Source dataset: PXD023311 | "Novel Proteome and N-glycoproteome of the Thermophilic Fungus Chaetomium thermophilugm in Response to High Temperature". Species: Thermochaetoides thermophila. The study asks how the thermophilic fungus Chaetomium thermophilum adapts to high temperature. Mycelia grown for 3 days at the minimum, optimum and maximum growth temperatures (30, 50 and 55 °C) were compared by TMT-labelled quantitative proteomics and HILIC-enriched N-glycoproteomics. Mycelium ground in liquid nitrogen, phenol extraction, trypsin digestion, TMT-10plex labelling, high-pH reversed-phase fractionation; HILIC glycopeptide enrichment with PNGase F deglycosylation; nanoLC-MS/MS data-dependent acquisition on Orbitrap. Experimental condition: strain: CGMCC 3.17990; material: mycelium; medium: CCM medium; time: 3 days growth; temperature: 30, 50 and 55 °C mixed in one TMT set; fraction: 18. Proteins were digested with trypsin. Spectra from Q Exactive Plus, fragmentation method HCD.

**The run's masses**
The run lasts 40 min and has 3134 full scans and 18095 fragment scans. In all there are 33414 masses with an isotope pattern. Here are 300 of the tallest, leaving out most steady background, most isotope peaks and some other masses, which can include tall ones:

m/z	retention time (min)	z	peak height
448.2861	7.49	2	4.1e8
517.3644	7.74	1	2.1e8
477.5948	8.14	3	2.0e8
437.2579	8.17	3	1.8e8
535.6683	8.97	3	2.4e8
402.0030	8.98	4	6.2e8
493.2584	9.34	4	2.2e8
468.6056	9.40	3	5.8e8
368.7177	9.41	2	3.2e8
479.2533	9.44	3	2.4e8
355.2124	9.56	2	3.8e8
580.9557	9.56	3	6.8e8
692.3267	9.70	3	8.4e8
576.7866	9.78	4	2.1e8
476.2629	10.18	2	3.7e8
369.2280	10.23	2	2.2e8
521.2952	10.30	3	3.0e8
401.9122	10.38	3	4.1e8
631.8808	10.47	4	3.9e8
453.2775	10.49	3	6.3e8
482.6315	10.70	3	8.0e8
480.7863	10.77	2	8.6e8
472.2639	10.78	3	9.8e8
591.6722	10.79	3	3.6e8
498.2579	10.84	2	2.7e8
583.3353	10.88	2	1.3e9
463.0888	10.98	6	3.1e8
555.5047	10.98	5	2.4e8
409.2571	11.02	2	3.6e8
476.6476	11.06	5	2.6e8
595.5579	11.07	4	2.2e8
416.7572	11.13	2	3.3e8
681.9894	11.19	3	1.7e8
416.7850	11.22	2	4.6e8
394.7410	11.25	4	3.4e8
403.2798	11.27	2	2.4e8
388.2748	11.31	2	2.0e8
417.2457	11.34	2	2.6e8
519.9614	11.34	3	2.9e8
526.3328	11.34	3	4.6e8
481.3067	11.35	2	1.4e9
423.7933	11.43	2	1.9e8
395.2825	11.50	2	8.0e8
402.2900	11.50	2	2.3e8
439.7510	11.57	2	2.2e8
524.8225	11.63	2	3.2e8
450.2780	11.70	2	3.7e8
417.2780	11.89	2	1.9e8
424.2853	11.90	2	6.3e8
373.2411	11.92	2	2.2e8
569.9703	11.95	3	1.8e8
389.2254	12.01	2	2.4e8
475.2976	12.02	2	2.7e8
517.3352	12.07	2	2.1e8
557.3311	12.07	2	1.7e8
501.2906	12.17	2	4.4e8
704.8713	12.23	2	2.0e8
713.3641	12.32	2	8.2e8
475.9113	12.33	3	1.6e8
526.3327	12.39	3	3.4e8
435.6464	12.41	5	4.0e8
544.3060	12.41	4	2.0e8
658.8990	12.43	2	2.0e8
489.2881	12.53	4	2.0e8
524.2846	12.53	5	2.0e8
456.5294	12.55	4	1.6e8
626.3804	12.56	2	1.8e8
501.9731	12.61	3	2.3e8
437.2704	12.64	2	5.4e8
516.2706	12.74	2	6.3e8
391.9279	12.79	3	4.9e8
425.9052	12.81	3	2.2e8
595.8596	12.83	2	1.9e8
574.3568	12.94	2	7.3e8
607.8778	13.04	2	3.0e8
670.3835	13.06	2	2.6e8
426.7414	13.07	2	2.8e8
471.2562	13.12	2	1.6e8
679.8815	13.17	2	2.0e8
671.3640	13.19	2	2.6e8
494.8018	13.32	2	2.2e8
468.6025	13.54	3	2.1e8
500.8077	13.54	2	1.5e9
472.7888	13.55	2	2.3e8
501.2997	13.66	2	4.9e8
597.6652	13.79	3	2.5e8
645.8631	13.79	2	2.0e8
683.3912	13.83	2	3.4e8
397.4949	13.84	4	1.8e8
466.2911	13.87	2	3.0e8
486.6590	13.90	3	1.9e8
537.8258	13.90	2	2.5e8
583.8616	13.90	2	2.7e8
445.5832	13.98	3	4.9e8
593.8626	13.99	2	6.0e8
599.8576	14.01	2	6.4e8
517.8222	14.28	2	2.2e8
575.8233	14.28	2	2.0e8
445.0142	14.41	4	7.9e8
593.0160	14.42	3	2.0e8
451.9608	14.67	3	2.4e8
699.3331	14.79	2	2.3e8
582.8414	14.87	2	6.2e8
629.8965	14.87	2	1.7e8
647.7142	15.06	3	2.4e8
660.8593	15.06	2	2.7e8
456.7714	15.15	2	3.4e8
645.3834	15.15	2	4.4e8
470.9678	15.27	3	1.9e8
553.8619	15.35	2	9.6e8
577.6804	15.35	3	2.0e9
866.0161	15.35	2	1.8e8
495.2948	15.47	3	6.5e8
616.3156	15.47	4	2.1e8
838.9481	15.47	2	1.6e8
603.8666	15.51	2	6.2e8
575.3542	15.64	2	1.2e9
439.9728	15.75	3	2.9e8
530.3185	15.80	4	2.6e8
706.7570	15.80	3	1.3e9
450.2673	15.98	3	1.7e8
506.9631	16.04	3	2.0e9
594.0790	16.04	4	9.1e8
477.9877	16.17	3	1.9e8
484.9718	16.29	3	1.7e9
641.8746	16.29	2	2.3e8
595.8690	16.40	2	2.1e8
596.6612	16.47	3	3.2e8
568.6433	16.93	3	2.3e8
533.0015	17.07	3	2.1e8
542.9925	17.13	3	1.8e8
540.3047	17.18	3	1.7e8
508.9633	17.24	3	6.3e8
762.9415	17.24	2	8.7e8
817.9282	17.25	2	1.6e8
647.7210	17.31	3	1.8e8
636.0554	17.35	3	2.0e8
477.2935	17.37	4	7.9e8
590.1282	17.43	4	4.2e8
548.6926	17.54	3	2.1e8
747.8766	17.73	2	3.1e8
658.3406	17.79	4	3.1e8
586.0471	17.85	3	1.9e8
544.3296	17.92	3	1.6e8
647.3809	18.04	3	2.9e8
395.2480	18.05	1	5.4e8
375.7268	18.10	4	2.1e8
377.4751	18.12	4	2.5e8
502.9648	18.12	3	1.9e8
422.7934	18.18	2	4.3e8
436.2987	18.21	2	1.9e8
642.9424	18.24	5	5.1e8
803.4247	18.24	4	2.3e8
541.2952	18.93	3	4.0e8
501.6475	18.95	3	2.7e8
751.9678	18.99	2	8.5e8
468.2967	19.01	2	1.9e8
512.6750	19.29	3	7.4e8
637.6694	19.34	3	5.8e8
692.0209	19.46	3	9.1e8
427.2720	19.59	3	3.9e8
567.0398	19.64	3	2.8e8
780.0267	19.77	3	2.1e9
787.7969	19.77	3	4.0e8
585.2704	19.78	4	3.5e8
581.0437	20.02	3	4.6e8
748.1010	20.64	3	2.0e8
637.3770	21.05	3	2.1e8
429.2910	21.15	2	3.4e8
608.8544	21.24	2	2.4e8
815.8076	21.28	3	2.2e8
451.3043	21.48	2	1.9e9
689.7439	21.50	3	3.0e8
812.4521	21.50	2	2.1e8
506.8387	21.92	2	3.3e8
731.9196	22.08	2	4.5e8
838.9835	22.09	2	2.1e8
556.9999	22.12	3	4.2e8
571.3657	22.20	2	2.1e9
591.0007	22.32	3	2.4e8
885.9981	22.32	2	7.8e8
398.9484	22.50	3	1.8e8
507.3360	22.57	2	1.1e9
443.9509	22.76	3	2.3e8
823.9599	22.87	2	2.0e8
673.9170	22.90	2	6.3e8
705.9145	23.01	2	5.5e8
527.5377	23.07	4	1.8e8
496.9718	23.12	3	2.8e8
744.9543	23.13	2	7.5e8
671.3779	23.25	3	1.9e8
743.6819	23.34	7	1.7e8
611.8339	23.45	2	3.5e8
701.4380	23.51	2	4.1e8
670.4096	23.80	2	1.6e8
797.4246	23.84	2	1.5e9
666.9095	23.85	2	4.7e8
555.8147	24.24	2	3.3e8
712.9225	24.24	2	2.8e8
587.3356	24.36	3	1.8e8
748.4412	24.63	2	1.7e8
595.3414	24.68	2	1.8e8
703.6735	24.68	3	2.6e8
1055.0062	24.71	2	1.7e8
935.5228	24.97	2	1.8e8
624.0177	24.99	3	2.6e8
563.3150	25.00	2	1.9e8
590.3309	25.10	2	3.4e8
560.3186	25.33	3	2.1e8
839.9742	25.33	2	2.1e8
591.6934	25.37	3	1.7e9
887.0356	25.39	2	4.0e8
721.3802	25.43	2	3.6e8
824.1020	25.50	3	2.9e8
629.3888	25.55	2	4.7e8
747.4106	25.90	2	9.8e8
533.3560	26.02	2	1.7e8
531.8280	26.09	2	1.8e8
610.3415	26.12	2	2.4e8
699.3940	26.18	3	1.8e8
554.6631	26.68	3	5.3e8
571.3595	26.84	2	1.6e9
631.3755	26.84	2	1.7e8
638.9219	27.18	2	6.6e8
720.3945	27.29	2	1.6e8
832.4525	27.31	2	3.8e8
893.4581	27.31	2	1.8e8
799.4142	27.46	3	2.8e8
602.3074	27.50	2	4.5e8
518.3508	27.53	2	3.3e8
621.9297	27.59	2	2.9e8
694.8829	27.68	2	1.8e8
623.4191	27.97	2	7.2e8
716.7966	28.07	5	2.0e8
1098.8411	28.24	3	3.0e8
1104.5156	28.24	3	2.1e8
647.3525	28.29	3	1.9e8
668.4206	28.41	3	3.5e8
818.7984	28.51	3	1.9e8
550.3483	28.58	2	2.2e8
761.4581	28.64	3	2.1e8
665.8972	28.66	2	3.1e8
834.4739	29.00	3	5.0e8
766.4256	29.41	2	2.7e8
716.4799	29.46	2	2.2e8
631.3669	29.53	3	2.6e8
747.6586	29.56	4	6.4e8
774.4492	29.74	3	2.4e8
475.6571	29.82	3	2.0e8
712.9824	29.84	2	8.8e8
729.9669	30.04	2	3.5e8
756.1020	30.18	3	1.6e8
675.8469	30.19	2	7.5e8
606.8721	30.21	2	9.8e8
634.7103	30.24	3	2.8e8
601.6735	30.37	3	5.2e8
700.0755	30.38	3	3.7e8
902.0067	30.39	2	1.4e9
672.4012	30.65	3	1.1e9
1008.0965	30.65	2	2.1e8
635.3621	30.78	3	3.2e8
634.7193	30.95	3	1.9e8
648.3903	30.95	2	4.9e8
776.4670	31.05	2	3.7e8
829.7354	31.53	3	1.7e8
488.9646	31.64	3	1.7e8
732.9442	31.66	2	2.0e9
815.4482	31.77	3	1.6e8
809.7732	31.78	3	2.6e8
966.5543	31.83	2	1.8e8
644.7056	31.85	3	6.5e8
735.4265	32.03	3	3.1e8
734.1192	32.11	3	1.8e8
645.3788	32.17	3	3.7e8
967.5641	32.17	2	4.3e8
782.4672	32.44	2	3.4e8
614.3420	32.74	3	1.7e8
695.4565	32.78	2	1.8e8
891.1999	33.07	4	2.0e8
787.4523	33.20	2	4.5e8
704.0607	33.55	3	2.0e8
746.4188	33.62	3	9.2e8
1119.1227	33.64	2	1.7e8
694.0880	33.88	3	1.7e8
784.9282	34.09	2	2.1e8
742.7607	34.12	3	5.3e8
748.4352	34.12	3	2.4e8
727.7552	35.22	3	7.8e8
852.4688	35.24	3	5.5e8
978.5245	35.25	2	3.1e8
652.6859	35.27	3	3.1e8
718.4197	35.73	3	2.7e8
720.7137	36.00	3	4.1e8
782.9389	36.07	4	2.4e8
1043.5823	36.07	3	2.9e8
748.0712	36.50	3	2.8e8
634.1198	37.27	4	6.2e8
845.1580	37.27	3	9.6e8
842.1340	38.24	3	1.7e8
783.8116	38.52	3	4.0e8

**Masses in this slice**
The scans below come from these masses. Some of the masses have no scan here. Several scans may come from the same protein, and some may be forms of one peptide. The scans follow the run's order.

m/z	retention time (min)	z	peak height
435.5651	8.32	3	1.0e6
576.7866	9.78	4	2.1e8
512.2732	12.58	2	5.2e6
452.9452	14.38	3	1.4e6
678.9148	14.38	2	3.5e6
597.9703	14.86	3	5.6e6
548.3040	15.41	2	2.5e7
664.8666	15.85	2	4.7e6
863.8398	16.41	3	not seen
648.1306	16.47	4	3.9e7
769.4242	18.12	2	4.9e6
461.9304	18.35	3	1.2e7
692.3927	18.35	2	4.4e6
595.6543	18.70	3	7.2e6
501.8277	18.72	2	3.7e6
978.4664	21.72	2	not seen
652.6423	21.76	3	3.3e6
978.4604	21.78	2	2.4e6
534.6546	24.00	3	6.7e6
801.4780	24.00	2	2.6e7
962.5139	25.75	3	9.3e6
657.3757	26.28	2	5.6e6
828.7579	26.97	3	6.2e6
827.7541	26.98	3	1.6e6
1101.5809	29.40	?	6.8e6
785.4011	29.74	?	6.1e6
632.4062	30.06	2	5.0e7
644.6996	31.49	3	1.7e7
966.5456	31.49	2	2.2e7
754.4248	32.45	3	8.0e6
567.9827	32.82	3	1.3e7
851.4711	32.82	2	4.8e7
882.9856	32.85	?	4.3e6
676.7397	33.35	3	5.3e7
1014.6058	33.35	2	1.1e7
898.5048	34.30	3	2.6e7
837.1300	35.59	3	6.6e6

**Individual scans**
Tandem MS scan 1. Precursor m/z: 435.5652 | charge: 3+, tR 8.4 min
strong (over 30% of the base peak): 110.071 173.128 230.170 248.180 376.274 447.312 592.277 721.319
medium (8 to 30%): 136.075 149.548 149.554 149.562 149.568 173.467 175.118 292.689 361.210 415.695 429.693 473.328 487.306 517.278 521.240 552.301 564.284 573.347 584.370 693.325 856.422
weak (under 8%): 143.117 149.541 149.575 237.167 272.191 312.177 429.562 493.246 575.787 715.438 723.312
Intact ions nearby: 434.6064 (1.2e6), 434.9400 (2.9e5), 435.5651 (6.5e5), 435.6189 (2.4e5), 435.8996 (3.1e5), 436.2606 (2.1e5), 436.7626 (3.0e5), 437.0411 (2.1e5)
Peak assignments:
mz,ion
376.274,y1 +K[TMT6plex]
447.312,y2 +A
584.370,y3 +H
292.689,y3 2+
361.210,b1 +[TMT6plex]-M
521.240,b2 +C[Carbamidomethyl]
592.277,b3 +A
721.319,b4 +E
429.693,b5 2+ +H
493.246,a2
564.284,a3
693.325,a4
429.562,precursor-H2O 3+
110.071,imm(H)
230.170,tag ion
Candidate: [TMT6plex]-MC[Carbamidomethyl]AEHAK[TMT6plex] [99%]

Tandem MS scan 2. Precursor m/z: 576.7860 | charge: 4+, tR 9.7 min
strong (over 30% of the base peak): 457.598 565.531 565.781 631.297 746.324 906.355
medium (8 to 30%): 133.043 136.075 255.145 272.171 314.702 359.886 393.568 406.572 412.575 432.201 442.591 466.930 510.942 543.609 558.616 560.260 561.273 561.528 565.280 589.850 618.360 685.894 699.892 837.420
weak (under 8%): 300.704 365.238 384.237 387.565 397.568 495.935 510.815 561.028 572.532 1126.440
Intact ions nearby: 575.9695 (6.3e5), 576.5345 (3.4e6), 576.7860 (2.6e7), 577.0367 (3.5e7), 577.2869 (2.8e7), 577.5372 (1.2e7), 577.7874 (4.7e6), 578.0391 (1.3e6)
Peak assignments: no ion series assigned
Candidate: none found

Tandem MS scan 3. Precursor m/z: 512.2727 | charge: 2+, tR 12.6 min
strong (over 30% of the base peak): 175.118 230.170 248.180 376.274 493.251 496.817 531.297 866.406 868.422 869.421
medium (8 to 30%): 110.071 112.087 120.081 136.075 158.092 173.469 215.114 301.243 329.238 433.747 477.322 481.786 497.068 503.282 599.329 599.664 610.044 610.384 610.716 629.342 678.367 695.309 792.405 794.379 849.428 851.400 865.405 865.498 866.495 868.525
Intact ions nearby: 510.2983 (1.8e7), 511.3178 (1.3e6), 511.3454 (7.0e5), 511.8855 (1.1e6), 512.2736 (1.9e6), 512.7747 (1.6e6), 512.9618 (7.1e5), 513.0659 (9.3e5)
Peak assignments:
mz,ion
175.118,y1 +R
493.251,y4 +FNG
695.309,y6 +SD
329.238,b1 +[TMT6plex]-V
531.297,b3 +SD
678.367,b4 +F
792.405,b5 +N
849.428,b6 +G
158.092,y1-NH3
215.114,y2-NH3
301.243,a1
112.087,imm(R-NH3)
120.081,imm(F)
230.170,tag ion
Candidate: [TMT6plex]-VSDFNGR [98%]

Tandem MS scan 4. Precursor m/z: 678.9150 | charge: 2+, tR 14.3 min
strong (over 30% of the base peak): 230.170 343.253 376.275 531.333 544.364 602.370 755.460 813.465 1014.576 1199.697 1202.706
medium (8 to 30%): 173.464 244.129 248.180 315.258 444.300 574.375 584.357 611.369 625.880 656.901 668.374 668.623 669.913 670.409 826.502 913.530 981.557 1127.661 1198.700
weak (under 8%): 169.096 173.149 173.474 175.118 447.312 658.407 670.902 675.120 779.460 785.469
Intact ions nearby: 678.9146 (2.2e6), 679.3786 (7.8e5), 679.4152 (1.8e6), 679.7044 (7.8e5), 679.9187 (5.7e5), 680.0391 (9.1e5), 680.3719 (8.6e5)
Peak assignments:
mz,ion
376.275,y1 +K[TMT6plex]
447.312,y2 +A
544.364,y3 +P
658.407,y4 +N
755.460,y5 +P
826.502,y6 +A
913.530,y7 +S
1014.576,y8 +T
343.253,b1 +[TMT6plex]-L
444.300,b2 +T
531.333,b3 +S
602.370,b4 +A
813.465,b6 +PN
981.557,b8 +PA
584.357,b4-H2O
315.258,a1
574.375,a4
785.469,a6
669.913,precursor-H2O 2+
169.096,internal AP
230.170,tag ion
670.409,precursor-H2O 2+ M+1
Candidate: [TMT6plex]-LTSAPNPAK[TMT6plex] [99%]

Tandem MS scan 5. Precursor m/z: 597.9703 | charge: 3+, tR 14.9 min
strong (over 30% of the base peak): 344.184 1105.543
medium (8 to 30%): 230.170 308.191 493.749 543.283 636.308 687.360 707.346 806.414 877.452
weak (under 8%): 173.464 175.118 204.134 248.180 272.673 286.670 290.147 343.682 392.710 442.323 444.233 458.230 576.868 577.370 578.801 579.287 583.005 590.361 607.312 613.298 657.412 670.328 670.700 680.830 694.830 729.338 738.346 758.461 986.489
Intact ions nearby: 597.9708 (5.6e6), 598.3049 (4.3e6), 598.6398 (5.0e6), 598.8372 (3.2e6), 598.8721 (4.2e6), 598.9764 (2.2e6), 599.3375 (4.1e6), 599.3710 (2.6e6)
Peak assignments:
mz,ion
175.118,y1 +R
579.287,y5
290.147,y5 2+
636.308,y6 +G
707.346,y7 +A
806.414,y8 +V
877.452,y9 +A
1105.543,y11 +PM
286.670,b3 2+ +[TMT6plex]-RGE
687.360,b4 +D
344.184,b4 2+
392.710,b5 2+ +P
458.230,b6 2+ +M
986.489,b7 +A
493.749,b7 2+
543.283,b8 2+ +V
578.801,b9 2+ +A
607.312,b10 2+ +G
670.328,b4-NH3
230.170,tag ion
Candidate: [TMT6plex]-RGEDPMAVAGPYGSR [99%]

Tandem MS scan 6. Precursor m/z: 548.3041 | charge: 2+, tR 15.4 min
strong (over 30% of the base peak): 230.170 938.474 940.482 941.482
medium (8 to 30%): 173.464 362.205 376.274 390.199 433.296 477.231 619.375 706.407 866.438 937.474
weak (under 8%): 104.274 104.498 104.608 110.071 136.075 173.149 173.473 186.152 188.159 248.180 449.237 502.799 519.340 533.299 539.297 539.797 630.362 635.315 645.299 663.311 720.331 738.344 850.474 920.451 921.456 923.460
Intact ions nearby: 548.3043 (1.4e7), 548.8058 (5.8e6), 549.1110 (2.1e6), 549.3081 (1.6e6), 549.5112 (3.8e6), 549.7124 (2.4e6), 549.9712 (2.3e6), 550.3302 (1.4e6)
Peak assignments: no ion series assigned
Candidate: no reliable match

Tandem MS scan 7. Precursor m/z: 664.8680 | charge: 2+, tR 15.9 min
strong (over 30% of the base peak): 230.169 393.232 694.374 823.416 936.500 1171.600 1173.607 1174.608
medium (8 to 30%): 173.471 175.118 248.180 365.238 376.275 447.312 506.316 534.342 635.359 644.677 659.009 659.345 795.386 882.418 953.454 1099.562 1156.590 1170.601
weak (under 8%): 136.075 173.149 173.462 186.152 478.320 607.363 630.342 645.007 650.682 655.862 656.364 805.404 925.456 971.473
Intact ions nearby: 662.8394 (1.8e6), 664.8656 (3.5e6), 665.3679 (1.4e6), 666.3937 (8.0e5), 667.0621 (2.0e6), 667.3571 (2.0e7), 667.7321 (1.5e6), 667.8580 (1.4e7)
Peak assignments:
mz,ion
376.275,y1 +K[TMT6plex]
447.312,y2 +A
534.342,y3 +S
694.374,y4 +C[Carbamidomethyl]
823.416,y5 +E
936.500,y6 +L
393.232,b1 +[TMT6plex]-Y
506.316,b2 +L
635.359,b3 +E
795.386,b4 +C[Carbamidomethyl]
882.418,b5 +S
953.454,b6 +A
805.404,y5-H2O
365.238,a1
478.320,a2
607.363,a3
925.456,a6
655.862,precursor-H2O 2+
136.075,imm(Y)
230.169,tag ion
656.364,precursor-H2O 2+ M+1
Candidate: [TMT6plex]-YLEC[Carbamidomethyl]SAK[TMT6plex] [99%]

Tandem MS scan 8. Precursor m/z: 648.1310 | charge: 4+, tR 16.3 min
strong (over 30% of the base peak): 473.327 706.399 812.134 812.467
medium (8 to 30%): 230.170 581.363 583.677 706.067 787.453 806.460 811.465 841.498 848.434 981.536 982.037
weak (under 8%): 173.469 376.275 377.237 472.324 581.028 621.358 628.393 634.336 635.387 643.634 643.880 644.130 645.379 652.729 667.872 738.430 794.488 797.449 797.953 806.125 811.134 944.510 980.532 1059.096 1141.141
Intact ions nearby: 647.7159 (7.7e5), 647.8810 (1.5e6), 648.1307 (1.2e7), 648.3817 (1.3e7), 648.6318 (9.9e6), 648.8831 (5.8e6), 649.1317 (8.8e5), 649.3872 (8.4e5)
Peak assignments:
mz,ion
376.275,y1 +K[TMT6plex]
473.327,y2 +P
645.379,y4 +GD
841.498,y6 +PV
628.393,y8 2+ +GK[TMT6plex]
581.363,y10 3+ +K[TMT6plex]E
652.729,y12 3+ +VD
738.430,y14 3+ +QE
377.237,b1 +[TMT6plex]-F
634.336,b3 +QE
848.434,b5 +VD
667.872,b7 2+ +K[TMT6plex]E
583.677,b9 3+ +GK[TMT6plex]
1059.096,b13 2+
706.399,b13 3+
643.634,precursor-H2O 4+
643.880,precursor-NH3 4+
230.170,tag ion
644.130,precursor-NH3 4+ M+1
Candidate: [TMT6plex]-FQEVDK[TMT6plex]EGK[TMT6plex]PVGDPK[TMT6plex] [99%]

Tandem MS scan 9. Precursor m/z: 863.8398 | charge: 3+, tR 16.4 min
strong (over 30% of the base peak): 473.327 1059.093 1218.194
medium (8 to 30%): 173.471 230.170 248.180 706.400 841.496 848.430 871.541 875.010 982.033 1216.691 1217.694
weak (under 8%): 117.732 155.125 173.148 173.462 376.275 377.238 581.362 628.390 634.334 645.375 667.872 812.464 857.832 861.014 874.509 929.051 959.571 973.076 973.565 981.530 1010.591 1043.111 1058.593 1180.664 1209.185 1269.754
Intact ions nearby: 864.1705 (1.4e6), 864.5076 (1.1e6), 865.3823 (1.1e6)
Same neutral mass as scan 8, at another charge and at about the same time. The peaks in common include scan 8's b5, b7 2+, b13 2+, y1, y2, y4, y6 and y8 2+.
Peak assignments:
mz,ion
376.275,y1 +K[TMT6plex]
473.327,y2 +P
645.375,y4 +GD
841.496,y6 +PV
628.390,y8 2+ +GK[TMT6plex]
871.541,y10 2+ +K[TMT6plex]E
929.051,y11 2+ +D
1043.111,y13 2+ +EV
377.238,b1 +[TMT6plex]-F
634.334,b3 +QE
848.430,b5 +VD
667.872,b7 2+ +K[TMT6plex]E
875.010,b9 2+ +GK[TMT6plex]
973.076,b11 2+ +PV
1059.093,b13 2+ +GD
857.832,precursor-H2O 3+
230.170,tag ion
Candidate: [TMT6plex]-FQEVDK[TMT6plex]EGK[TMT6plex]PVGDPK[TMT6plex] [99%]

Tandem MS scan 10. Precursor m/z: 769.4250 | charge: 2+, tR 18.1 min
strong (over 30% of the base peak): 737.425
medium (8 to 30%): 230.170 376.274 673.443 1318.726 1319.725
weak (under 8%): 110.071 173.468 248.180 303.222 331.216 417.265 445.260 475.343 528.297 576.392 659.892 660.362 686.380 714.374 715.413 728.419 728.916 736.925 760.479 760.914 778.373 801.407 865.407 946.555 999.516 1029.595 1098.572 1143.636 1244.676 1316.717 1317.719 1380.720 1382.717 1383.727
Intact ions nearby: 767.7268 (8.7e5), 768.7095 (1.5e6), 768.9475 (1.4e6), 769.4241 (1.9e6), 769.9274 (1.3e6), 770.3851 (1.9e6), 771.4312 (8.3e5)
Peak assignments:
mz,ion
376.274,y1 +K[TMT6plex]
475.343,y2 +V
576.392,y3 +T
673.443,y4 +P
760.479,y5 +S
946.555,y6 +W
331.216,b1 +[TMT6plex]-T
445.260,b2 +N
778.373,b4 +M[Oxidation]W
865.407,b5 +S
1029.595,y7-CH4SO
1143.636,y8-CH4SO
528.297,b3-CH4SO
714.374,b4-CH4SO
801.407,b5-CH4SO
1098.572,b8-CH4SO
303.222,a1
417.265,a2
737.425,precursor-CH4SO 2+
760.914,precursor-NH3 2+
230.170,tag ion
Candidate: [TMT6plex]-TNM[Oxidation]WSPTVK[TMT6plex] [99%]

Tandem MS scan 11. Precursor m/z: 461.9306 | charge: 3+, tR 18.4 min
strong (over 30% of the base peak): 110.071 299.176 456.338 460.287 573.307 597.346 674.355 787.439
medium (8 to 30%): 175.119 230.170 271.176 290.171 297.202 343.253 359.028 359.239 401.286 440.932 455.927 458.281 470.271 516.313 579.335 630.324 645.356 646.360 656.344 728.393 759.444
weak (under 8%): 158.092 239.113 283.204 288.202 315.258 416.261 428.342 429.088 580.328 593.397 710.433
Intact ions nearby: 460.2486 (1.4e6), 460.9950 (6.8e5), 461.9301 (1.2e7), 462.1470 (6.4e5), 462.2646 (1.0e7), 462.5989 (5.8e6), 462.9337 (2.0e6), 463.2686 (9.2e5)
Peak assignments:
mz,ion
175.119,y1 +R
288.202,y2 +L
359.239,y3 +A
460.287,y4 +T
597.346,y5 +H
299.176,y5 2+
710.433,y6 +I
343.253,b1 +[TMT6plex]-L
458.281,b2 +D
573.307,b3 +D
674.355,b4 +T
787.439,b5 +I
158.092,y1-NH3
271.176,y2-NH3
579.335,y5-H2O
290.171,y5-H2O 2+
656.344,b4-H2O
315.258,a1
646.360,a4
759.444,a5
455.927,precursor-H2O 3+
239.113,internal HT
110.071,imm(H)
230.170,tag ion
Candidate: [TMT6plex]-LDDTIHTALR [99%]
Another precursor seems to contribute: [TMT6plex]-LIHM[Oxidation]EDILR [z=3] - y3 401.286, b2 456.338, y4 516.313, b3 593.397, y5 645.356

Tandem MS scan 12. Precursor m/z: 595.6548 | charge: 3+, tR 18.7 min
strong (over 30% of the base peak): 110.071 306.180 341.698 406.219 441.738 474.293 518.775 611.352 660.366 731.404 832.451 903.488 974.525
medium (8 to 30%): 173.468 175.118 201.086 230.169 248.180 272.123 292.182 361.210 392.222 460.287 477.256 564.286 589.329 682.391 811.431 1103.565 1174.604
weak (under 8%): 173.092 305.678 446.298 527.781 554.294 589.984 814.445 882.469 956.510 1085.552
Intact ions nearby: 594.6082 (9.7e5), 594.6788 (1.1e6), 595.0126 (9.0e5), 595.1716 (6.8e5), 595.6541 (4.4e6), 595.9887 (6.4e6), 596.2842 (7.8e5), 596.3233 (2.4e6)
Peak assignments:
mz,ion
175.118,y1 +R
460.287,y4 +TLA
589.329,y5 +E
660.366,y6 +A
731.404,y7 +A
832.451,y8 +T
903.488,y9 +A
974.525,y10 +A
1103.565,y11 +E
1174.604,y12 +A
361.210,b1 +[TMT6plex]-M
474.293,b2 +I
611.352,b3 +H
306.180,b3 2+
682.391,b4 +A
341.698,b4 2+
811.431,b5 +E
406.219,b5 2+
882.469,b6 +A
441.738,b6 2+
477.256,b7 2+ +A
527.781,b8 2+ +T
814.445,y8-H2O
956.510,y10-H2O
1085.552,y11-H2O
518.775,b8-H2O 2+
554.294,b9-H2O 2+
446.298,a2
589.984,precursor-NH3 3+
173.092,internal AT
201.086,internal AE
272.123,internal AEA
110.071,imm(H)
230.169,tag ion
Candidate: [TMT6plex]-MIHAEAATAAETLAR [99%]

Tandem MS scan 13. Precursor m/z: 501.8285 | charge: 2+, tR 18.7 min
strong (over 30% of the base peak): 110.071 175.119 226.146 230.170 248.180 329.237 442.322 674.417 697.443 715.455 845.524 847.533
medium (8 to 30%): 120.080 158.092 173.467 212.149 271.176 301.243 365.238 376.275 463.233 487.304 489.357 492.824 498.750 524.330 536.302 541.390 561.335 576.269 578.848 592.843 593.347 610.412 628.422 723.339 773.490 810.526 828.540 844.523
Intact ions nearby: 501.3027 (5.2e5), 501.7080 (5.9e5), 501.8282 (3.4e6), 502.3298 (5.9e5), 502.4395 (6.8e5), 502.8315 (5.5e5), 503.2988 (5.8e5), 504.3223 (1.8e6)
Peak assignments:
mz,ion
175.119,y1 +R
561.335,y5
674.417,y6 +I
329.237,b1 +[TMT6plex]-V
442.322,b2 +I
541.390,b3 +V
628.422,b4 +S
715.455,b5 +S
828.540,b6 +L
158.092,y1-NH3
271.176,y2-NH3
610.412,b4-H2O
697.443,b5-H2O
810.526,b6-H2O
301.243,a1
492.824,precursor-H2O 2+
230.170,tag ion
Candidate: [TMT6plex]-VIVSSLR [85%]; or [TMT6plex]-VLVSSIR [10%]

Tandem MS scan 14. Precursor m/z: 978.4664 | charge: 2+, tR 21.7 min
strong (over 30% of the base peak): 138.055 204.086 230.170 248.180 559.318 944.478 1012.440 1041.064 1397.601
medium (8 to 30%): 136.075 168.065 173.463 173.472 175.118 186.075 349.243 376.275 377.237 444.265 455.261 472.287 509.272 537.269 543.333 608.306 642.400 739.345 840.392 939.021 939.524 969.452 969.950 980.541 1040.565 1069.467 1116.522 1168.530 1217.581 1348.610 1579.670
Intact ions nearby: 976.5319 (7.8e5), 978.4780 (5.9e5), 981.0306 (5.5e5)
Peak assignments:
mz,ion
175.118,y1 +R
472.287,y4 +PSL
559.318,y5 +S
944.478,y9
1116.522,y11 +GD
1217.581,y12 +T
1348.610,y13 +M
1579.670,y15 +C[Carbamidomethyl]A
377.237,b1 +[TMT6plex]-F
537.269,b2 +C[Carbamidomethyl]
608.306,b3 +A
739.345,b4 +M
840.392,b5 +T
1012.440,b7 +GD
1069.467,b8 +G
1168.530,b9 +V
1397.601,b11 +ND
455.261,y4-NH3
349.243,a1
509.272,a2
969.452,precursor-H2O 2+
969.950,precursor-NH3 2+
230.170,tag ion
Candidate: [TMT6plex]-FC[Carbamidomethyl]AMTGDGVNDSPSLR [90%]

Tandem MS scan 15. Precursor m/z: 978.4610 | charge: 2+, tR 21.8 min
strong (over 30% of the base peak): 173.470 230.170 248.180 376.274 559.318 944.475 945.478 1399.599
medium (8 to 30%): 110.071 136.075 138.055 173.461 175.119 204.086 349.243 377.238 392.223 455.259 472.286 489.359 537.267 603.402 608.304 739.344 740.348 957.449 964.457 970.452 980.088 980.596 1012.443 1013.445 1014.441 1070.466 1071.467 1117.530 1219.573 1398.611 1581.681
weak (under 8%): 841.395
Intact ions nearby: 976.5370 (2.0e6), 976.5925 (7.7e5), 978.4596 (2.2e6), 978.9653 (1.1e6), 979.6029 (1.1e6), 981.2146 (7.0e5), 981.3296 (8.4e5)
The same precursor as scan 14 and at about the same time. Shared peaks include scan 14's b2, b3, b4, b7, y1, y4, y5 and y9.
Peak assignments:
mz,ion
175.119,y1 +R
472.286,y4 +PSL
559.318,y5 +S
944.475,y9
377.238,b1 +[TMT6plex]-F
537.267,b2 +C[Carbamidomethyl]
608.304,b3 +A
739.344,b4 +M
1012.443,b7 +TGD
1581.681,b13
455.259,y4-NH3
349.243,a1
230.170,tag ion
945.478,y9 M+1
Candidate: [TMT6plex]-FC[Carbamidomethyl]AMTGDGVNDSPSLR [99%]

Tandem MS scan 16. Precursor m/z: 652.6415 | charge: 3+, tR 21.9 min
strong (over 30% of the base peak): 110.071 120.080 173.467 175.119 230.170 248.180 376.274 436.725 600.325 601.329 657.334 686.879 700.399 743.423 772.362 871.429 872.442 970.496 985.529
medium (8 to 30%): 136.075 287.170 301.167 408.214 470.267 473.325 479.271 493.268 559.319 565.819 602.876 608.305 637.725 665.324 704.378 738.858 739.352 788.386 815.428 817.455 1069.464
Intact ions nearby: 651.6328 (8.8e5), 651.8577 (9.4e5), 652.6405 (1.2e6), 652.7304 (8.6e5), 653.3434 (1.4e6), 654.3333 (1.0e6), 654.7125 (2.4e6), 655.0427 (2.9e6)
Same neutral mass as scan 15, in a different charge state and at about the same time. Recurring here: scan 15's b3, b4, y1 and y5.
Peak assignments:
mz,ion
175.119,y1 +R
559.319,y5
788.386,y7 +ND
608.305,b3 +[TMT6plex]-FC[Carbamidomethyl]A
739.352,b4 +M
1069.464,b8
120.080,imm(F)
230.170,tag ion
Candidate: [TMT6plex]-FC[Carbamidomethyl]AMTGDGVNDSPSLR [90%]

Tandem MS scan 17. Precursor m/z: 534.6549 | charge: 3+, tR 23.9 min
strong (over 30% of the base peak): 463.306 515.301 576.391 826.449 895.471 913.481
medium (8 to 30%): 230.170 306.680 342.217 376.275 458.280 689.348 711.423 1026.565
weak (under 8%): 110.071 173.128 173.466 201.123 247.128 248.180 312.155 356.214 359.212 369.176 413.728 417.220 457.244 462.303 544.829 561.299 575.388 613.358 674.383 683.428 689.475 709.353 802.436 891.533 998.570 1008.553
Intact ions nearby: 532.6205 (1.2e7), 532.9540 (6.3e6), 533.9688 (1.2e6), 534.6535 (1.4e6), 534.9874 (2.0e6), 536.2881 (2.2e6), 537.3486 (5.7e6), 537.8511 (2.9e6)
Peak assignments:
mz,ion
376.275,y1 +K[TMT6plex]
463.306,y2 +S
576.391,y3 +I
689.475,y4 +I
891.533,y6 +DS
359.212,b1 +[TMT6plex]-E
458.280,b2 +V
515.301,b3 +G
711.423,b5 +PV
826.449,b6 +D
913.481,b7 +S
1026.565,b8 +I
895.471,b7-H2O
1008.553,b8-H2O
683.428,a5
998.570,a8
173.128,internal SI-CO
201.123,internal SI
312.155,internal PVD
369.176,internal GPVD
230.170,tag ion
Candidate: [TMT6plex]-EVGPVDSIISK[TMT6plex] [99%]

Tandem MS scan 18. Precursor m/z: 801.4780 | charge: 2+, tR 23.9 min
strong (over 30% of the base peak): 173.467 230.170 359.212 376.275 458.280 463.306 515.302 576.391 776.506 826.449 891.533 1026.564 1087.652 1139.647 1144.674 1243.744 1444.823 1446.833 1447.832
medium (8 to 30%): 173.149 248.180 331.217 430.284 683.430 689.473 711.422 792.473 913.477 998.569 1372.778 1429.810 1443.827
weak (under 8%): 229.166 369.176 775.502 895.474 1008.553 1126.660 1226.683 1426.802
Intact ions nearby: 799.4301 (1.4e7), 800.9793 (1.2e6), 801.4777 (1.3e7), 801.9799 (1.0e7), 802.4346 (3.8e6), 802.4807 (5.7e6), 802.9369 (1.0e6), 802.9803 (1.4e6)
The same neutral mass as scan 17, at another charge and at about the same time. Shared peaks include scan 17's b6, b7, b8, y1, y2, y3, y4 and y6.
Peak assignments:
mz,ion
376.275,y1 +K[TMT6plex]
463.306,y2 +S
576.391,y3 +I
689.473,y4 +I
776.506,y5 +S
891.533,y6 +D
1087.652,y8 +PV
1144.674,y9 +G
1243.744,y10 +V
359.212,b1 +[TMT6plex]-E
458.280,b2 +V
515.302,b3 +G
711.422,b5 +PV
826.449,b6 +D
913.477,b7 +S
1026.564,b8 +I
1139.647,b9 +I
1226.683,b10 +S
1126.660,y9-H2O
895.474,b7-H2O
1008.553,b8-H2O
331.217,a1
430.284,a2
683.430,a5
998.569,a8
792.473,precursor-H2O 2+
369.176,internal GPVD
230.170,tag ion
Candidate: [TMT6plex]-EVGPVDSIISK[TMT6plex] [99%]

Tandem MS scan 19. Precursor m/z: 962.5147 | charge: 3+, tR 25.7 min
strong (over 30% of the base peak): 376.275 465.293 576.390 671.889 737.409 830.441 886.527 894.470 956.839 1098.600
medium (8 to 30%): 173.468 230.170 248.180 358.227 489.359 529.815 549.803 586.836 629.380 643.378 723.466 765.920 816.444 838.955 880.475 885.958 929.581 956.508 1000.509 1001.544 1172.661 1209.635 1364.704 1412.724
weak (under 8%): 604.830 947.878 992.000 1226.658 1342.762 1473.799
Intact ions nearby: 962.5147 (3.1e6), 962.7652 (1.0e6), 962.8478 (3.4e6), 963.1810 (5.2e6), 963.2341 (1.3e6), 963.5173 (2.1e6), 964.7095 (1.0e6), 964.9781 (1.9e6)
Peak assignments:
mz,ion
376.275,y1 +K[TMT6plex]
489.359,y2 +L
576.390,y3 +S
723.466,y4 +F
886.527,y5 +Y
1001.544,y6 +D
1098.600,y7 +P
549.803,y7 2+
1226.658,y8 +Q
1412.724,y10 +GE
358.227,b1 +[TMT6plex]-Q
929.581,b4 +VK[TMT6plex]D
465.293,b4 2+
529.815,b5 2+ +E
1172.661,b6 +N
586.836,b6 2+
643.378,b7 2+ +L
1342.762,b8 +G
671.889,b8 2+
1473.799,b9 +M
737.409,b9 2+
765.920,b10 2+ +G
830.441,b11 2+ +E
894.470,b12 2+ +Q
1000.509,b14 2+ +PD
1209.635,y8-NH3
604.830,y8-H2O 2+
885.958,b12-NH3 2+
992.000,b14-NH3 2+
956.508,precursor-H2O 3+
956.839,precursor-NH3 3+
230.170,tag ion
Candidate: [TMT6plex]-QVK[TMT6plex]DENLGMGEQPDYFSLK[TMT6plex] [99%]

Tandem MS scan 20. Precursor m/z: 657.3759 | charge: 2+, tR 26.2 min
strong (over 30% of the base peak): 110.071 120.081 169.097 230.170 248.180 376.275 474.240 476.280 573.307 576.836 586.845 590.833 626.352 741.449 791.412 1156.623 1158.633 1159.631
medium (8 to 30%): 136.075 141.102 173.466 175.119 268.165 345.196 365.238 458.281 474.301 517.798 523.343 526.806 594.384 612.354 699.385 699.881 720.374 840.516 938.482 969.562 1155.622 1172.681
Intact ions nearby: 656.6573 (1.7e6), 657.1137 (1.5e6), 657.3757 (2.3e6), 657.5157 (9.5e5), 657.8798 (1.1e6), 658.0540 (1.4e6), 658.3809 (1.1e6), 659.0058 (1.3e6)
Peak assignments:
mz,ion
376.275,y1 +K[TMT6plex]
523.343,y2 +F
741.449,y4 +AF
969.562,y6 +LD
345.196,b1 +[TMT6plex]-D
458.281,b2 +L
573.307,b3 +D
791.412,b5 +AF
938.482,b6 +F
476.280,y6-H2O 2+
120.081,imm(F)
230.170,tag ion
Candidate: [TMT6plex]-DLDAFFK[TMT6plex] [40%]; or [TMT6plex]-DLADFFK[TMT6plex] [10%]

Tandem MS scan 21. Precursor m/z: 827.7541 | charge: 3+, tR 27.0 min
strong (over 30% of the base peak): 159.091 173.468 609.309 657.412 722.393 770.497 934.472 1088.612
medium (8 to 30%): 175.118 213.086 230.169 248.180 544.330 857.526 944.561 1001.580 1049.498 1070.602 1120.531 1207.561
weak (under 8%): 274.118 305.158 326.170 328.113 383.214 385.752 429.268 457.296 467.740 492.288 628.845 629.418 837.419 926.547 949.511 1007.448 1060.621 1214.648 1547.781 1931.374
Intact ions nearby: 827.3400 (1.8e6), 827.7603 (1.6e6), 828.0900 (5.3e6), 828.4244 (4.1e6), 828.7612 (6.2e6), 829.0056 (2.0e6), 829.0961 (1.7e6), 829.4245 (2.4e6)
Peak assignments:
mz,ion
175.118,y1 +R
383.214,y3 +AH
609.309,y5 +PE
305.158,y5 2+
722.393,y6 +I
837.419,y7 +D
934.472,y8 +P
467.740,y8 2+
1049.498,y9 +D
1120.531,y10 +A
1207.561,y11 +S
457.296,b2 +[TMT6plex]-NL
544.330,b3 +S
657.412,b4 +L
770.497,b5 +L
857.526,b6 +S
944.561,b7 +S
1001.580,b8 +G
1088.612,b9 +S
1547.781,b13
926.547,b7-H2O
1070.602,b9-H2O
629.418,a4
1060.621,a9
213.086,internal DP
274.118,internal SW
326.170,internal PDI
328.113,internal DPD
159.091,imm(W)
230.169,tag ion
Candidate: [TMT6plex]-NLSLLSSGSWSADPDIPEAHR [99%]

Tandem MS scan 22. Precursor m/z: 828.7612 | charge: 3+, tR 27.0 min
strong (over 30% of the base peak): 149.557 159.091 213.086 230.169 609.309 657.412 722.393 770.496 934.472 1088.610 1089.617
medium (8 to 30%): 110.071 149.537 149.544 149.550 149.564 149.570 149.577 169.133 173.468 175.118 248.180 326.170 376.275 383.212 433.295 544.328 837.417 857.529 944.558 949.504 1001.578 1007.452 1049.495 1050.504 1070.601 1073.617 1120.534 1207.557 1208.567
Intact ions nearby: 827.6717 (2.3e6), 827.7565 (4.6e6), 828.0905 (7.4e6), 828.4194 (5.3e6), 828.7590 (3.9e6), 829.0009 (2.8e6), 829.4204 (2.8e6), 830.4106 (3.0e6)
Peak assignments:
mz,ion
175.118,y1 +R
383.212,y3 +AH
609.309,y5 +PE
722.393,y6 +I
837.417,y7 +D
934.472,y8 +P
1049.495,y9 +D
1120.534,y10 +A
1207.557,y11 +S
544.328,b3 +[TMT6plex]-NLS
657.412,b4 +L
770.496,b5 +L
857.529,b6 +S
944.558,b7 +S
1001.578,b8 +G
1088.610,b9 +S
1070.601,b9-H2O
213.086,internal DP
326.170,internal PDI
110.071,imm(H)
159.091,imm(W)
230.169,tag ion
1050.504,y9 M+1
1089.617,b9 M+1
1208.567,y11 M+1
Candidate: [TMT6plex]-NLSLLSSGSWSADPDIPEAHR selected as M+3 [99%]

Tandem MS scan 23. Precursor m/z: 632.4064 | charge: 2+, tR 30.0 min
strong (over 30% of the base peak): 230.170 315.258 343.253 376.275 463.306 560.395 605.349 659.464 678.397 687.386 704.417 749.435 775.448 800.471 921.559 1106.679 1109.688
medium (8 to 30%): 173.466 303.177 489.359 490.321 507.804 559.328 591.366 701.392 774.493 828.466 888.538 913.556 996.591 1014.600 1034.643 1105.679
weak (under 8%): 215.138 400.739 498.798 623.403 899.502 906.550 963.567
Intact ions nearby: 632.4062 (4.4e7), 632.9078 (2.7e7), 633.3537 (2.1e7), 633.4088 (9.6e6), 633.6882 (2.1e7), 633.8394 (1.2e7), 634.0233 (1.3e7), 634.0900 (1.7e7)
Peak assignments:
mz,ion
376.275,y1 +K[TMT6plex]
489.359,y2 +L
560.395,y3 +A
659.464,y4 +V
774.493,y5 +D
921.559,y6 +F
343.253,b1 +[TMT6plex]-I
490.321,b2 +F
605.349,b3 +D
704.417,b4 +V
775.448,b5 +A
888.538,b6 +L
315.258,a1
623.403,precursor-H2O 2+
230.170,tag ion
Candidate: [TMT6plex]-IFDVALK[TMT6plex] [99%]

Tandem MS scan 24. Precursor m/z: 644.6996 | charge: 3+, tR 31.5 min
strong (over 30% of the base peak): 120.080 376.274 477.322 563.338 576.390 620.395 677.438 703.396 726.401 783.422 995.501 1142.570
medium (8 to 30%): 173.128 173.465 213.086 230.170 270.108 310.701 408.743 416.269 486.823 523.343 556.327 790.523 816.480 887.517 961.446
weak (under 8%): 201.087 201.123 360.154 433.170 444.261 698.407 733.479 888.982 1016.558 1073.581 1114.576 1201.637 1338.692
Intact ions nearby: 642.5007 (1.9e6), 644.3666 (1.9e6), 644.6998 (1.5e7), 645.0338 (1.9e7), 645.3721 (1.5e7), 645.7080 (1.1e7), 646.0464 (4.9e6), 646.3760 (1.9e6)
Peak assignments:
mz,ion
376.274,y1 +K[TMT6plex]
477.322,y2 +T
576.390,y3 +V
677.438,y4 +T
790.523,y5 +I
416.269,b2 +[TMT6plex]-SV
563.338,b3 +F
726.401,b4 +Y
783.422,b5 +G
995.501,b7 +PD
1142.570,b8 +F
1338.692,b10-H2O
698.407,a4
1114.576,a8
173.128,internal TV-CO
201.123,internal TV
213.086,internal PD
270.108,internal GPD
360.154,internal PDF
433.170,internal YGPD
120.080,imm(F)
230.170,tag ion
Candidate: [TMT6plex]-SVFYGPDFITVTK[TMT6plex] [99%]

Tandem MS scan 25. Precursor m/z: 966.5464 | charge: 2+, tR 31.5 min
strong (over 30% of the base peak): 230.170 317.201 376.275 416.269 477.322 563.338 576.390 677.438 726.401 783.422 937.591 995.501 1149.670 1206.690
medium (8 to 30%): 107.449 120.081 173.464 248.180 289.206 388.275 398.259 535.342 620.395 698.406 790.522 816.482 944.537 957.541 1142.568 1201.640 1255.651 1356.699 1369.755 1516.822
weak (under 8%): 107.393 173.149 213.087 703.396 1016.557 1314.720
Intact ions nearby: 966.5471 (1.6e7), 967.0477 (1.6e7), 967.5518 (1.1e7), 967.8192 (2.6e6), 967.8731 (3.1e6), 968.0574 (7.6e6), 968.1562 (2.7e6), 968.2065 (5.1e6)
Same neutral mass as scan 24, in a different charge state and at about the same time. The peaks in common include that scan's b5, b7, b8, y1, y2, y3, y4 and y5.
Peak assignments:
mz,ion
376.275,y1 +K[TMT6plex]
477.322,y2 +T
576.390,y3 +V
677.438,y4 +T
790.522,y5 +I
937.591,y6 +F
1149.670,y8 +PD
1206.690,y9 +G
1369.755,y10 +Y
1516.822,y11 +F
317.201,b1 +[TMT6plex]-S
416.269,b2 +V
563.338,b3 +F
726.401,b4 +Y
783.422,b5 +G
995.501,b7 +PD
1142.568,b8 +F
1255.651,b9 +I
1356.699,b10 +T
398.259,b2-H2O
289.206,a1
388.275,a2
535.342,a3
698.406,a4
957.541,precursor-H2O 2+
213.087,internal PD
120.081,imm(F)
230.170,tag ion
Candidate: [TMT6plex]-SVFYGPDFITVTK[TMT6plex] [99%]

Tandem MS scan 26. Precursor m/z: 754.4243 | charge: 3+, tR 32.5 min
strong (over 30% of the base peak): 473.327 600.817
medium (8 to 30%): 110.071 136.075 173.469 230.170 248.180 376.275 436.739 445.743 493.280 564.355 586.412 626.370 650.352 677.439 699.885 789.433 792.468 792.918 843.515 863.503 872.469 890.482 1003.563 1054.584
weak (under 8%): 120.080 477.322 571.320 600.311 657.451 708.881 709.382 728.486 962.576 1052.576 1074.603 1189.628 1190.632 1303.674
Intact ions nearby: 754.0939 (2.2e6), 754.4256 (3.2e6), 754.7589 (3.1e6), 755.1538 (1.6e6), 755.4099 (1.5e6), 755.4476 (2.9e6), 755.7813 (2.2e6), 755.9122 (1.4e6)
Peak assignments:
mz,ion
376.275,y1 +K[TMT6plex]
473.327,y2 +P
586.412,y3 +I
657.451,y4 +A
728.486,y5 +A
843.515,y6 +D
626.370,b4
789.433,b5 +Y
890.482,b6 +T
1003.563,b7 +L
1074.603,b8 +A
1189.628,b9 +D
1303.674,b10 +N
872.469,b6-H2O
136.075,imm(Y)
230.170,tag ion
1190.632,b9 M+1
Candidate: [TMT6plex]-APEVYTLADNIDAAIPK[TMT6plex] selected as M+2 [99%]

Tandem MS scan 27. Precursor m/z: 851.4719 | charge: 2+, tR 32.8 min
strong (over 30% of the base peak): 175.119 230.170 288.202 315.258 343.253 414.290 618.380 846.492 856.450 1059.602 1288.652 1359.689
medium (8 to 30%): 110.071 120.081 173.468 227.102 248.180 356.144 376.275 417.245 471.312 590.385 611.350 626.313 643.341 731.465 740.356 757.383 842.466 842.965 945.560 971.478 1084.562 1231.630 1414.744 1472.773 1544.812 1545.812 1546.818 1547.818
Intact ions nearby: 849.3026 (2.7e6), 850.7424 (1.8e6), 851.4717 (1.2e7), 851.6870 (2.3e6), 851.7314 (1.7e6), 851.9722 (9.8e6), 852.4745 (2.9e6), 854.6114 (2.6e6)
Peak assignments:
mz,ion
175.119,y1 +R
288.202,y2 +L
417.245,y3 +E
643.341,y5 +PE
757.383,y6 +N
856.450,y7 +V
971.478,y8 +D
1084.562,y9 +L
1231.630,y10 +F
1288.652,y11 +G
1359.689,y12 +A
343.253,b1 +[TMT6plex]-L
414.290,b2 +A
471.312,b3 +G
618.380,b4 +F
731.465,b5 +L
846.492,b6 +D
945.560,b7 +V
1059.602,b8 +N
1414.744,b11 +PEE
626.313,y5-NH3
740.356,y6-NH3
315.258,a1
590.385,a4
842.466,precursor-H2O 2+
842.965,precursor-NH3 2+
227.102,internal PE
356.144,internal PEE
120.081,imm(F)
230.170,tag ion
Candidate: [TMT6plex]-LAGFLDVNPEELR [99%]

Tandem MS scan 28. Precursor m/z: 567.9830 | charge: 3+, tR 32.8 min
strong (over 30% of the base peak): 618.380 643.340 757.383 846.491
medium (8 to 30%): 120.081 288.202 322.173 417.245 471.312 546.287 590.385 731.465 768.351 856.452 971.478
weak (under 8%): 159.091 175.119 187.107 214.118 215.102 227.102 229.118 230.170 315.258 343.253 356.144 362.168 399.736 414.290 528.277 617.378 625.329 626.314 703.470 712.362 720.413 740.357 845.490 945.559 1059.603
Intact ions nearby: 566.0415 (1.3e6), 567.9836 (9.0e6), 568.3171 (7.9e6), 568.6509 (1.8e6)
The same neutral mass as scan 27, at another charge and at about the same time. Recurring here: that scan's b8, y1, y2, y3, y5, y6, y7 and y8.
Peak assignments:
mz,ion
175.119,y1 +R
288.202,y2 +L
417.245,y3 +E
546.287,y4 +E
643.340,y5 +P
322.173,y5 2+
757.383,y6 +N
856.452,y7 +V
971.478,y8 +D
343.253,b1 +[TMT6plex]-L
414.290,b2 +A
471.312,b3 +G
618.380,b4 +F
731.465,b5 +L
846.491,b6 +D
945.559,b7 +V
1059.603,b8 +N
528.277,y4-H2O
625.329,y5-H2O
626.314,y5-NH3
740.357,y6-NH3
315.258,a1
590.385,a4
703.470,a5
187.107,internal DV-CO
214.118,internal VN
215.102,internal DV
227.102,internal PE
229.118,internal LD
356.144,internal PEE
120.081,imm(F)
230.170,tag ion
Candidate: [TMT6plex]-LAGFLDVNPEELR [99%]

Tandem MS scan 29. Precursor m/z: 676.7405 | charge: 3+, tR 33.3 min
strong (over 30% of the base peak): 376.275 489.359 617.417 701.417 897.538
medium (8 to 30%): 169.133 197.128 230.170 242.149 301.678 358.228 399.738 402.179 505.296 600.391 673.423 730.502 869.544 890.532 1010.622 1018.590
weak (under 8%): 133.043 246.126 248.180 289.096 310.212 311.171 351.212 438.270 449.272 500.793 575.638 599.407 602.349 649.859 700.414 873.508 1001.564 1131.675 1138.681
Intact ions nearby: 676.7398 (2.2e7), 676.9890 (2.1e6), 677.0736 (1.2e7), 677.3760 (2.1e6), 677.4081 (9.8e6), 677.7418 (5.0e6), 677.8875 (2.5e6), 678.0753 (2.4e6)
Peak assignments:
mz,ion
376.275,y1 +K[TMT6plex]
489.359,y2 +I
617.417,y3 +Q
730.502,y4 +L
890.532,y5 +C[Carbamidomethyl]
1018.590,y6 +Q
1131.675,y7 +L
358.228,b1 +[TMT6plex]-Q
505.296,b2 +F
602.349,b3 +P
701.417,b4 +V
897.538,b6 +PV
1010.622,b7 +L
1138.681,b8 +Q
599.407,y3-H2O
600.391,y3-NH3
873.508,y5-NH3
1001.564,y6-NH3
673.423,a4
869.544,a6
169.133,internal PV-CO
197.128,internal PV
242.149,internal LQ
289.096,internal QC[Carbamidomethyl]
310.212,internal PVL
402.179,internal LQC[Carbamidomethyl]
438.270,internal PVLQ
133.043,imm(C(cam))
230.170,tag ion
Candidate: [TMT6plex]-QFPVPVLQC[Carbamidomethyl]LQIK[TMT6plex] [99%]

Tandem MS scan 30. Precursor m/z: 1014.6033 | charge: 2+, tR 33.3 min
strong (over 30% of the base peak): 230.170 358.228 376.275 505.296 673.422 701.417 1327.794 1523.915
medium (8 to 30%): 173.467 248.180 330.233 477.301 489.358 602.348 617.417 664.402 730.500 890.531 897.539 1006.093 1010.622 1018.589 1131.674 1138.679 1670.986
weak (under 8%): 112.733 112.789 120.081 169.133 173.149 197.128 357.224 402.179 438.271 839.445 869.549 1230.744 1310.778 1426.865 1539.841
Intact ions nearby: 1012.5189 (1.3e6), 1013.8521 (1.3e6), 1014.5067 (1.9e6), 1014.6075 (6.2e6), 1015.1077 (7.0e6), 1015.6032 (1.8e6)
The same neutral mass as scan 29, in a different charge state and at about the same time. The peaks in common include that scan's b8, y1, y2, y3, y4, y5, y6 and y7.
Peak assignments:
mz,ion
376.275,y1 +K[TMT6plex]
489.358,y2 +I
617.417,y3 +Q
730.500,y4 +L
890.531,y5 +C[Carbamidomethyl]
1018.589,y6 +Q
1131.674,y7 +L
1230.744,y8 +V
1327.794,y9 +P
664.402,y9 2+
1426.865,y10 +V
1523.915,y11 +P
1670.986,y12 +F
358.228,b1 +[TMT6plex]-Q
505.296,b2 +F
602.348,b3 +P
701.417,b4 +V
897.539,b6 +PV
1010.622,b7 +L
1138.679,b8 +Q
1539.841,b11 +C[Carbamidomethyl]LQ
1310.778,y9-NH3
330.233,a1
477.301,a2
673.422,a4
1006.093,precursor-NH3 2+
169.133,internal PV-CO
197.128,internal PV
402.179,internal LQC[Carbamidomethyl]
438.271,internal PVLQ
120.081,imm(F)
230.170,tag ion
Candidate: [TMT6plex]-QFPVPVLQC[Carbamidomethyl]LQIK[TMT6plex] [99%]

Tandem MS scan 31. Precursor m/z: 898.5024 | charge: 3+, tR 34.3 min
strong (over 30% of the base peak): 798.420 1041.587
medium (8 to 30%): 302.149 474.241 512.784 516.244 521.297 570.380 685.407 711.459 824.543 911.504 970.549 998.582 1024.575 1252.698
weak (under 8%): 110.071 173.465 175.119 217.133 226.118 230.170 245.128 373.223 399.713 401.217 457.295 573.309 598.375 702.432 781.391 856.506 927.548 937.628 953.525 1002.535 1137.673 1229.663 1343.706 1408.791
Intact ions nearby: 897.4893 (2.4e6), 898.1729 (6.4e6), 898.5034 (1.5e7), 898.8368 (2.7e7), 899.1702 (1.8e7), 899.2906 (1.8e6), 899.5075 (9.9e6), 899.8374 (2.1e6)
Peak assignments:
mz,ion
175.119,y1 +R
1002.535,y9
1229.663,y11 +NL
1343.706,y12 +N
598.375,b4
711.459,b5 +I
824.543,b6 +L
937.628,b7 +L
457.295,a3
570.380,a4
110.071,imm(H)
230.170,tag ion
Candidate: [TMT6plex]-SAPLILLFQ[Deamidated]HNNLTAVEWAAVR [60%]; or [TMT6plex]-SAPLILLFQHNNLTAVEWAAVR selected as M+1 [20%]; or [TMT6plex]-SAPLILLFQHN[Deamidated]NLTAVEWAAVR [10%]

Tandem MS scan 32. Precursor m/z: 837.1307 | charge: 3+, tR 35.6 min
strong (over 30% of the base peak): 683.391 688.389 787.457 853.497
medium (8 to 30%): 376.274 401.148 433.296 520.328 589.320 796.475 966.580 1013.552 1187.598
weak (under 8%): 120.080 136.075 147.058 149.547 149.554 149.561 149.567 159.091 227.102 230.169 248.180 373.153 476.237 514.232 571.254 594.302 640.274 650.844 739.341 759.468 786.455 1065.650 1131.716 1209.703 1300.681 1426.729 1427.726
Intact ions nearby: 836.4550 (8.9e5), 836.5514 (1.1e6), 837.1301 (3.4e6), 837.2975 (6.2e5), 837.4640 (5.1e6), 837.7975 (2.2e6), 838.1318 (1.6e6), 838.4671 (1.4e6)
Peak assignments: no ion series assigned
Candidate: no confident match

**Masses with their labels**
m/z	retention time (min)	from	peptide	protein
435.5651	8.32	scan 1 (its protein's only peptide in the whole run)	[TMT6plex]-MC[Carbamidomethyl]AEHAK[TMT6plex]	Uncharacterized protein (G0S8D4) (rests on one peptide)
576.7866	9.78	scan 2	unknown	-
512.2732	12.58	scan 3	[TMT6plex]-VSDFNGR	Replication protein A subunit (G0SDH1)
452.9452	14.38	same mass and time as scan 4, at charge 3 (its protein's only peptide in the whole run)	[TMT6plex]-LTSAPNPAK[TMT6plex]	PCI domain-containing protein (G0S7L5) (rests on one peptide)
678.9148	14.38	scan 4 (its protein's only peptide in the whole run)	[TMT6plex]-LTSAPNPAK[TMT6plex]	PCI domain-containing protein (G0S7L5) (rests on one peptide)
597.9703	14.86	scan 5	[TMT6plex]-RGEDPMAVAGPYGSR	Eukaryotic translation initiation factor 3 subunit L (G0S6U7)
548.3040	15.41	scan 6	unknown	-
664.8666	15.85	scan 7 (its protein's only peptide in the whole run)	[TMT6plex]-YLEC[Carbamidomethyl]SAK[TMT6plex]	GTP-binding protein rho1-like protein (G0S1H8) (rests on one peptide)
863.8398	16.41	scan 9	[TMT6plex]-FQEVDK[TMT6plex]EGK[TMT6plex]PVGDPK[TMT6plex]	acetyl-CoA C-acyltransferase (G0S994)
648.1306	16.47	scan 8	[TMT6plex]-FQEVDK[TMT6plex]EGK[TMT6plex]PVGDPK[TMT6plex]	acetyl-CoA C-acyltransferase (G0S994)
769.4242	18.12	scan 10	[TMT6plex]-TNM[Oxidation]WSPTVK[TMT6plex]	Eukaryotic translation initiation factor 3 subunit L (G0S6U7)
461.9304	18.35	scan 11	[TMT6plex]-LDDTIHTALR	Eukaryotic translation initiation factor 3 subunit L (G0S6U7)
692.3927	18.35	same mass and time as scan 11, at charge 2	[TMT6plex]-LDDTIHTALR	Eukaryotic translation initiation factor 3 subunit L (G0S6U7)
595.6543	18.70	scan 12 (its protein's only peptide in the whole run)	[TMT6plex]-MIHAEAATAAETLAR	Uncharacterized protein (G0SCD5) (rests on one peptide)
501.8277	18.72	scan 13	[TMT6plex]-VIVSSLR	acetyl-CoA C-acyltransferase (G0S994)
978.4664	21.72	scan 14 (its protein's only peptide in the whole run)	[TMT6plex]-FC[Carbamidomethyl]AMTGDGVNDSPSLR	P-type Na(+) transporter (G0SBC9) (rests on one peptide)
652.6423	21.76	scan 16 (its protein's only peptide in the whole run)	[TMT6plex]-FC[Carbamidomethyl]AMTGDGVNDSPSLR	P-type Na(+) transporter (G0SBC9) (rests on one peptide)
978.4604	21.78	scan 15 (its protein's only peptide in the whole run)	[TMT6plex]-FC[Carbamidomethyl]AMTGDGVNDSPSLR	P-type Na(+) transporter (G0SBC9) (rests on one peptide)
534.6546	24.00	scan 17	[TMT6plex]-EVGPVDSIISK[TMT6plex]	Replication protein A subunit (G0SDH1)
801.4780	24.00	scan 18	[TMT6plex]-EVGPVDSIISK[TMT6plex]	Replication protein A subunit (G0SDH1)
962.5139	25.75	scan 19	[TMT6plex]-QVK[TMT6plex]DENLGMGEQPDYFSLK[TMT6plex]	Replication protein A subunit (G0SDH1)
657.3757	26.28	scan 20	[TMT6plex]-DLDAFFK[TMT6plex] (only a guess)	-
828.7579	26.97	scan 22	[TMT6plex]-NLSLLSSGSWSADPDIPEAHR selected as M+3	Replication protein A subunit (G0SDH1)
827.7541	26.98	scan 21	[TMT6plex]-NLSLLSSGSWSADPDIPEAHR	Replication protein A subunit (G0SDH1)
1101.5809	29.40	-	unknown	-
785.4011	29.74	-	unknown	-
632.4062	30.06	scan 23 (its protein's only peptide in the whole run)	[TMT6plex]-IFDVALK[TMT6plex]	Ribosomal protein (G0S6G0) (rests on one peptide)
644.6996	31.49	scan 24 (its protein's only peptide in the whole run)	[TMT6plex]-SVFYGPDFITVTK[TMT6plex]	Nifu-like protein (G0RZ94) (rests on one peptide)
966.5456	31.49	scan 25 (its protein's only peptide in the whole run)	[TMT6plex]-SVFYGPDFITVTK[TMT6plex]	Nifu-like protein (G0RZ94) (rests on one peptide)
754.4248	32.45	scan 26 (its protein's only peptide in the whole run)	[TMT6plex]-APEVYTLADNIDAAIPK[TMT6plex] selected as M+2	Uncharacterized protein (G0SB54) (rests on one peptide)
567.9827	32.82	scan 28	[TMT6plex]-LAGFLDVNPEELR	Eukaryotic translation initiation factor 3 subunit L (G0S6U7)
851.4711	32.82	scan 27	[TMT6plex]-LAGFLDVNPEELR	Eukaryotic translation initiation factor 3 subunit L (G0S6U7)
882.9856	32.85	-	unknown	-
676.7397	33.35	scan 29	[TMT6plex]-QFPVPVLQC[Carbamidomethyl]LQIK[TMT6plex]	Replication protein A subunit (G0SDH1)
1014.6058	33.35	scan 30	[TMT6plex]-QFPVPVLQC[Carbamidomethyl]LQIK[TMT6plex]	Replication protein A subunit (G0SDH1)
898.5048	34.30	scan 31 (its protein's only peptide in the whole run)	[TMT6plex]-SAPLILLFQ[Deamidated]HNNLTAVEWAAVR (uncertain)	Ribosomal protein (G0S6G0) (rests on one peptide)
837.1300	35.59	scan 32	unknown	-

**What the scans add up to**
- Scans 3, 17, 18, 19, 21, 22, 29 and 30: 5 peptides of Replication protein A subunit (CTHT_0051760, G0SDH1, Chaetomium thermophilum). These scans cover residues 24-36, 325-335, 383-410 and 448-466 of its 617 residues.
- Scans 5, 10, 11, 27 and 28: 4 peptides of Eukaryotic translation initiation factor 3 subunit L (CTHT_0026930, G0S6U7, Chaetomium thermophilum). These scans cover residues 173-187, 304-313, 376-384 and 398-410 of its 474 residues.
- Scans 8, 9 and 13: 2 peptides of acetyl-CoA C-acyltransferase (CTHT_0045020, G0S994, Chaetomium thermophilum). These scans cover residues 20-26 and 216-230 of its 419 residues.
- Scans 23 and 31: 2 peptides of Ribosomal protein (CTHT_0034790, G0S6G0, Chaetomium thermophilum). These scans cover residues 84-105 and 138-144 of its 339 residues.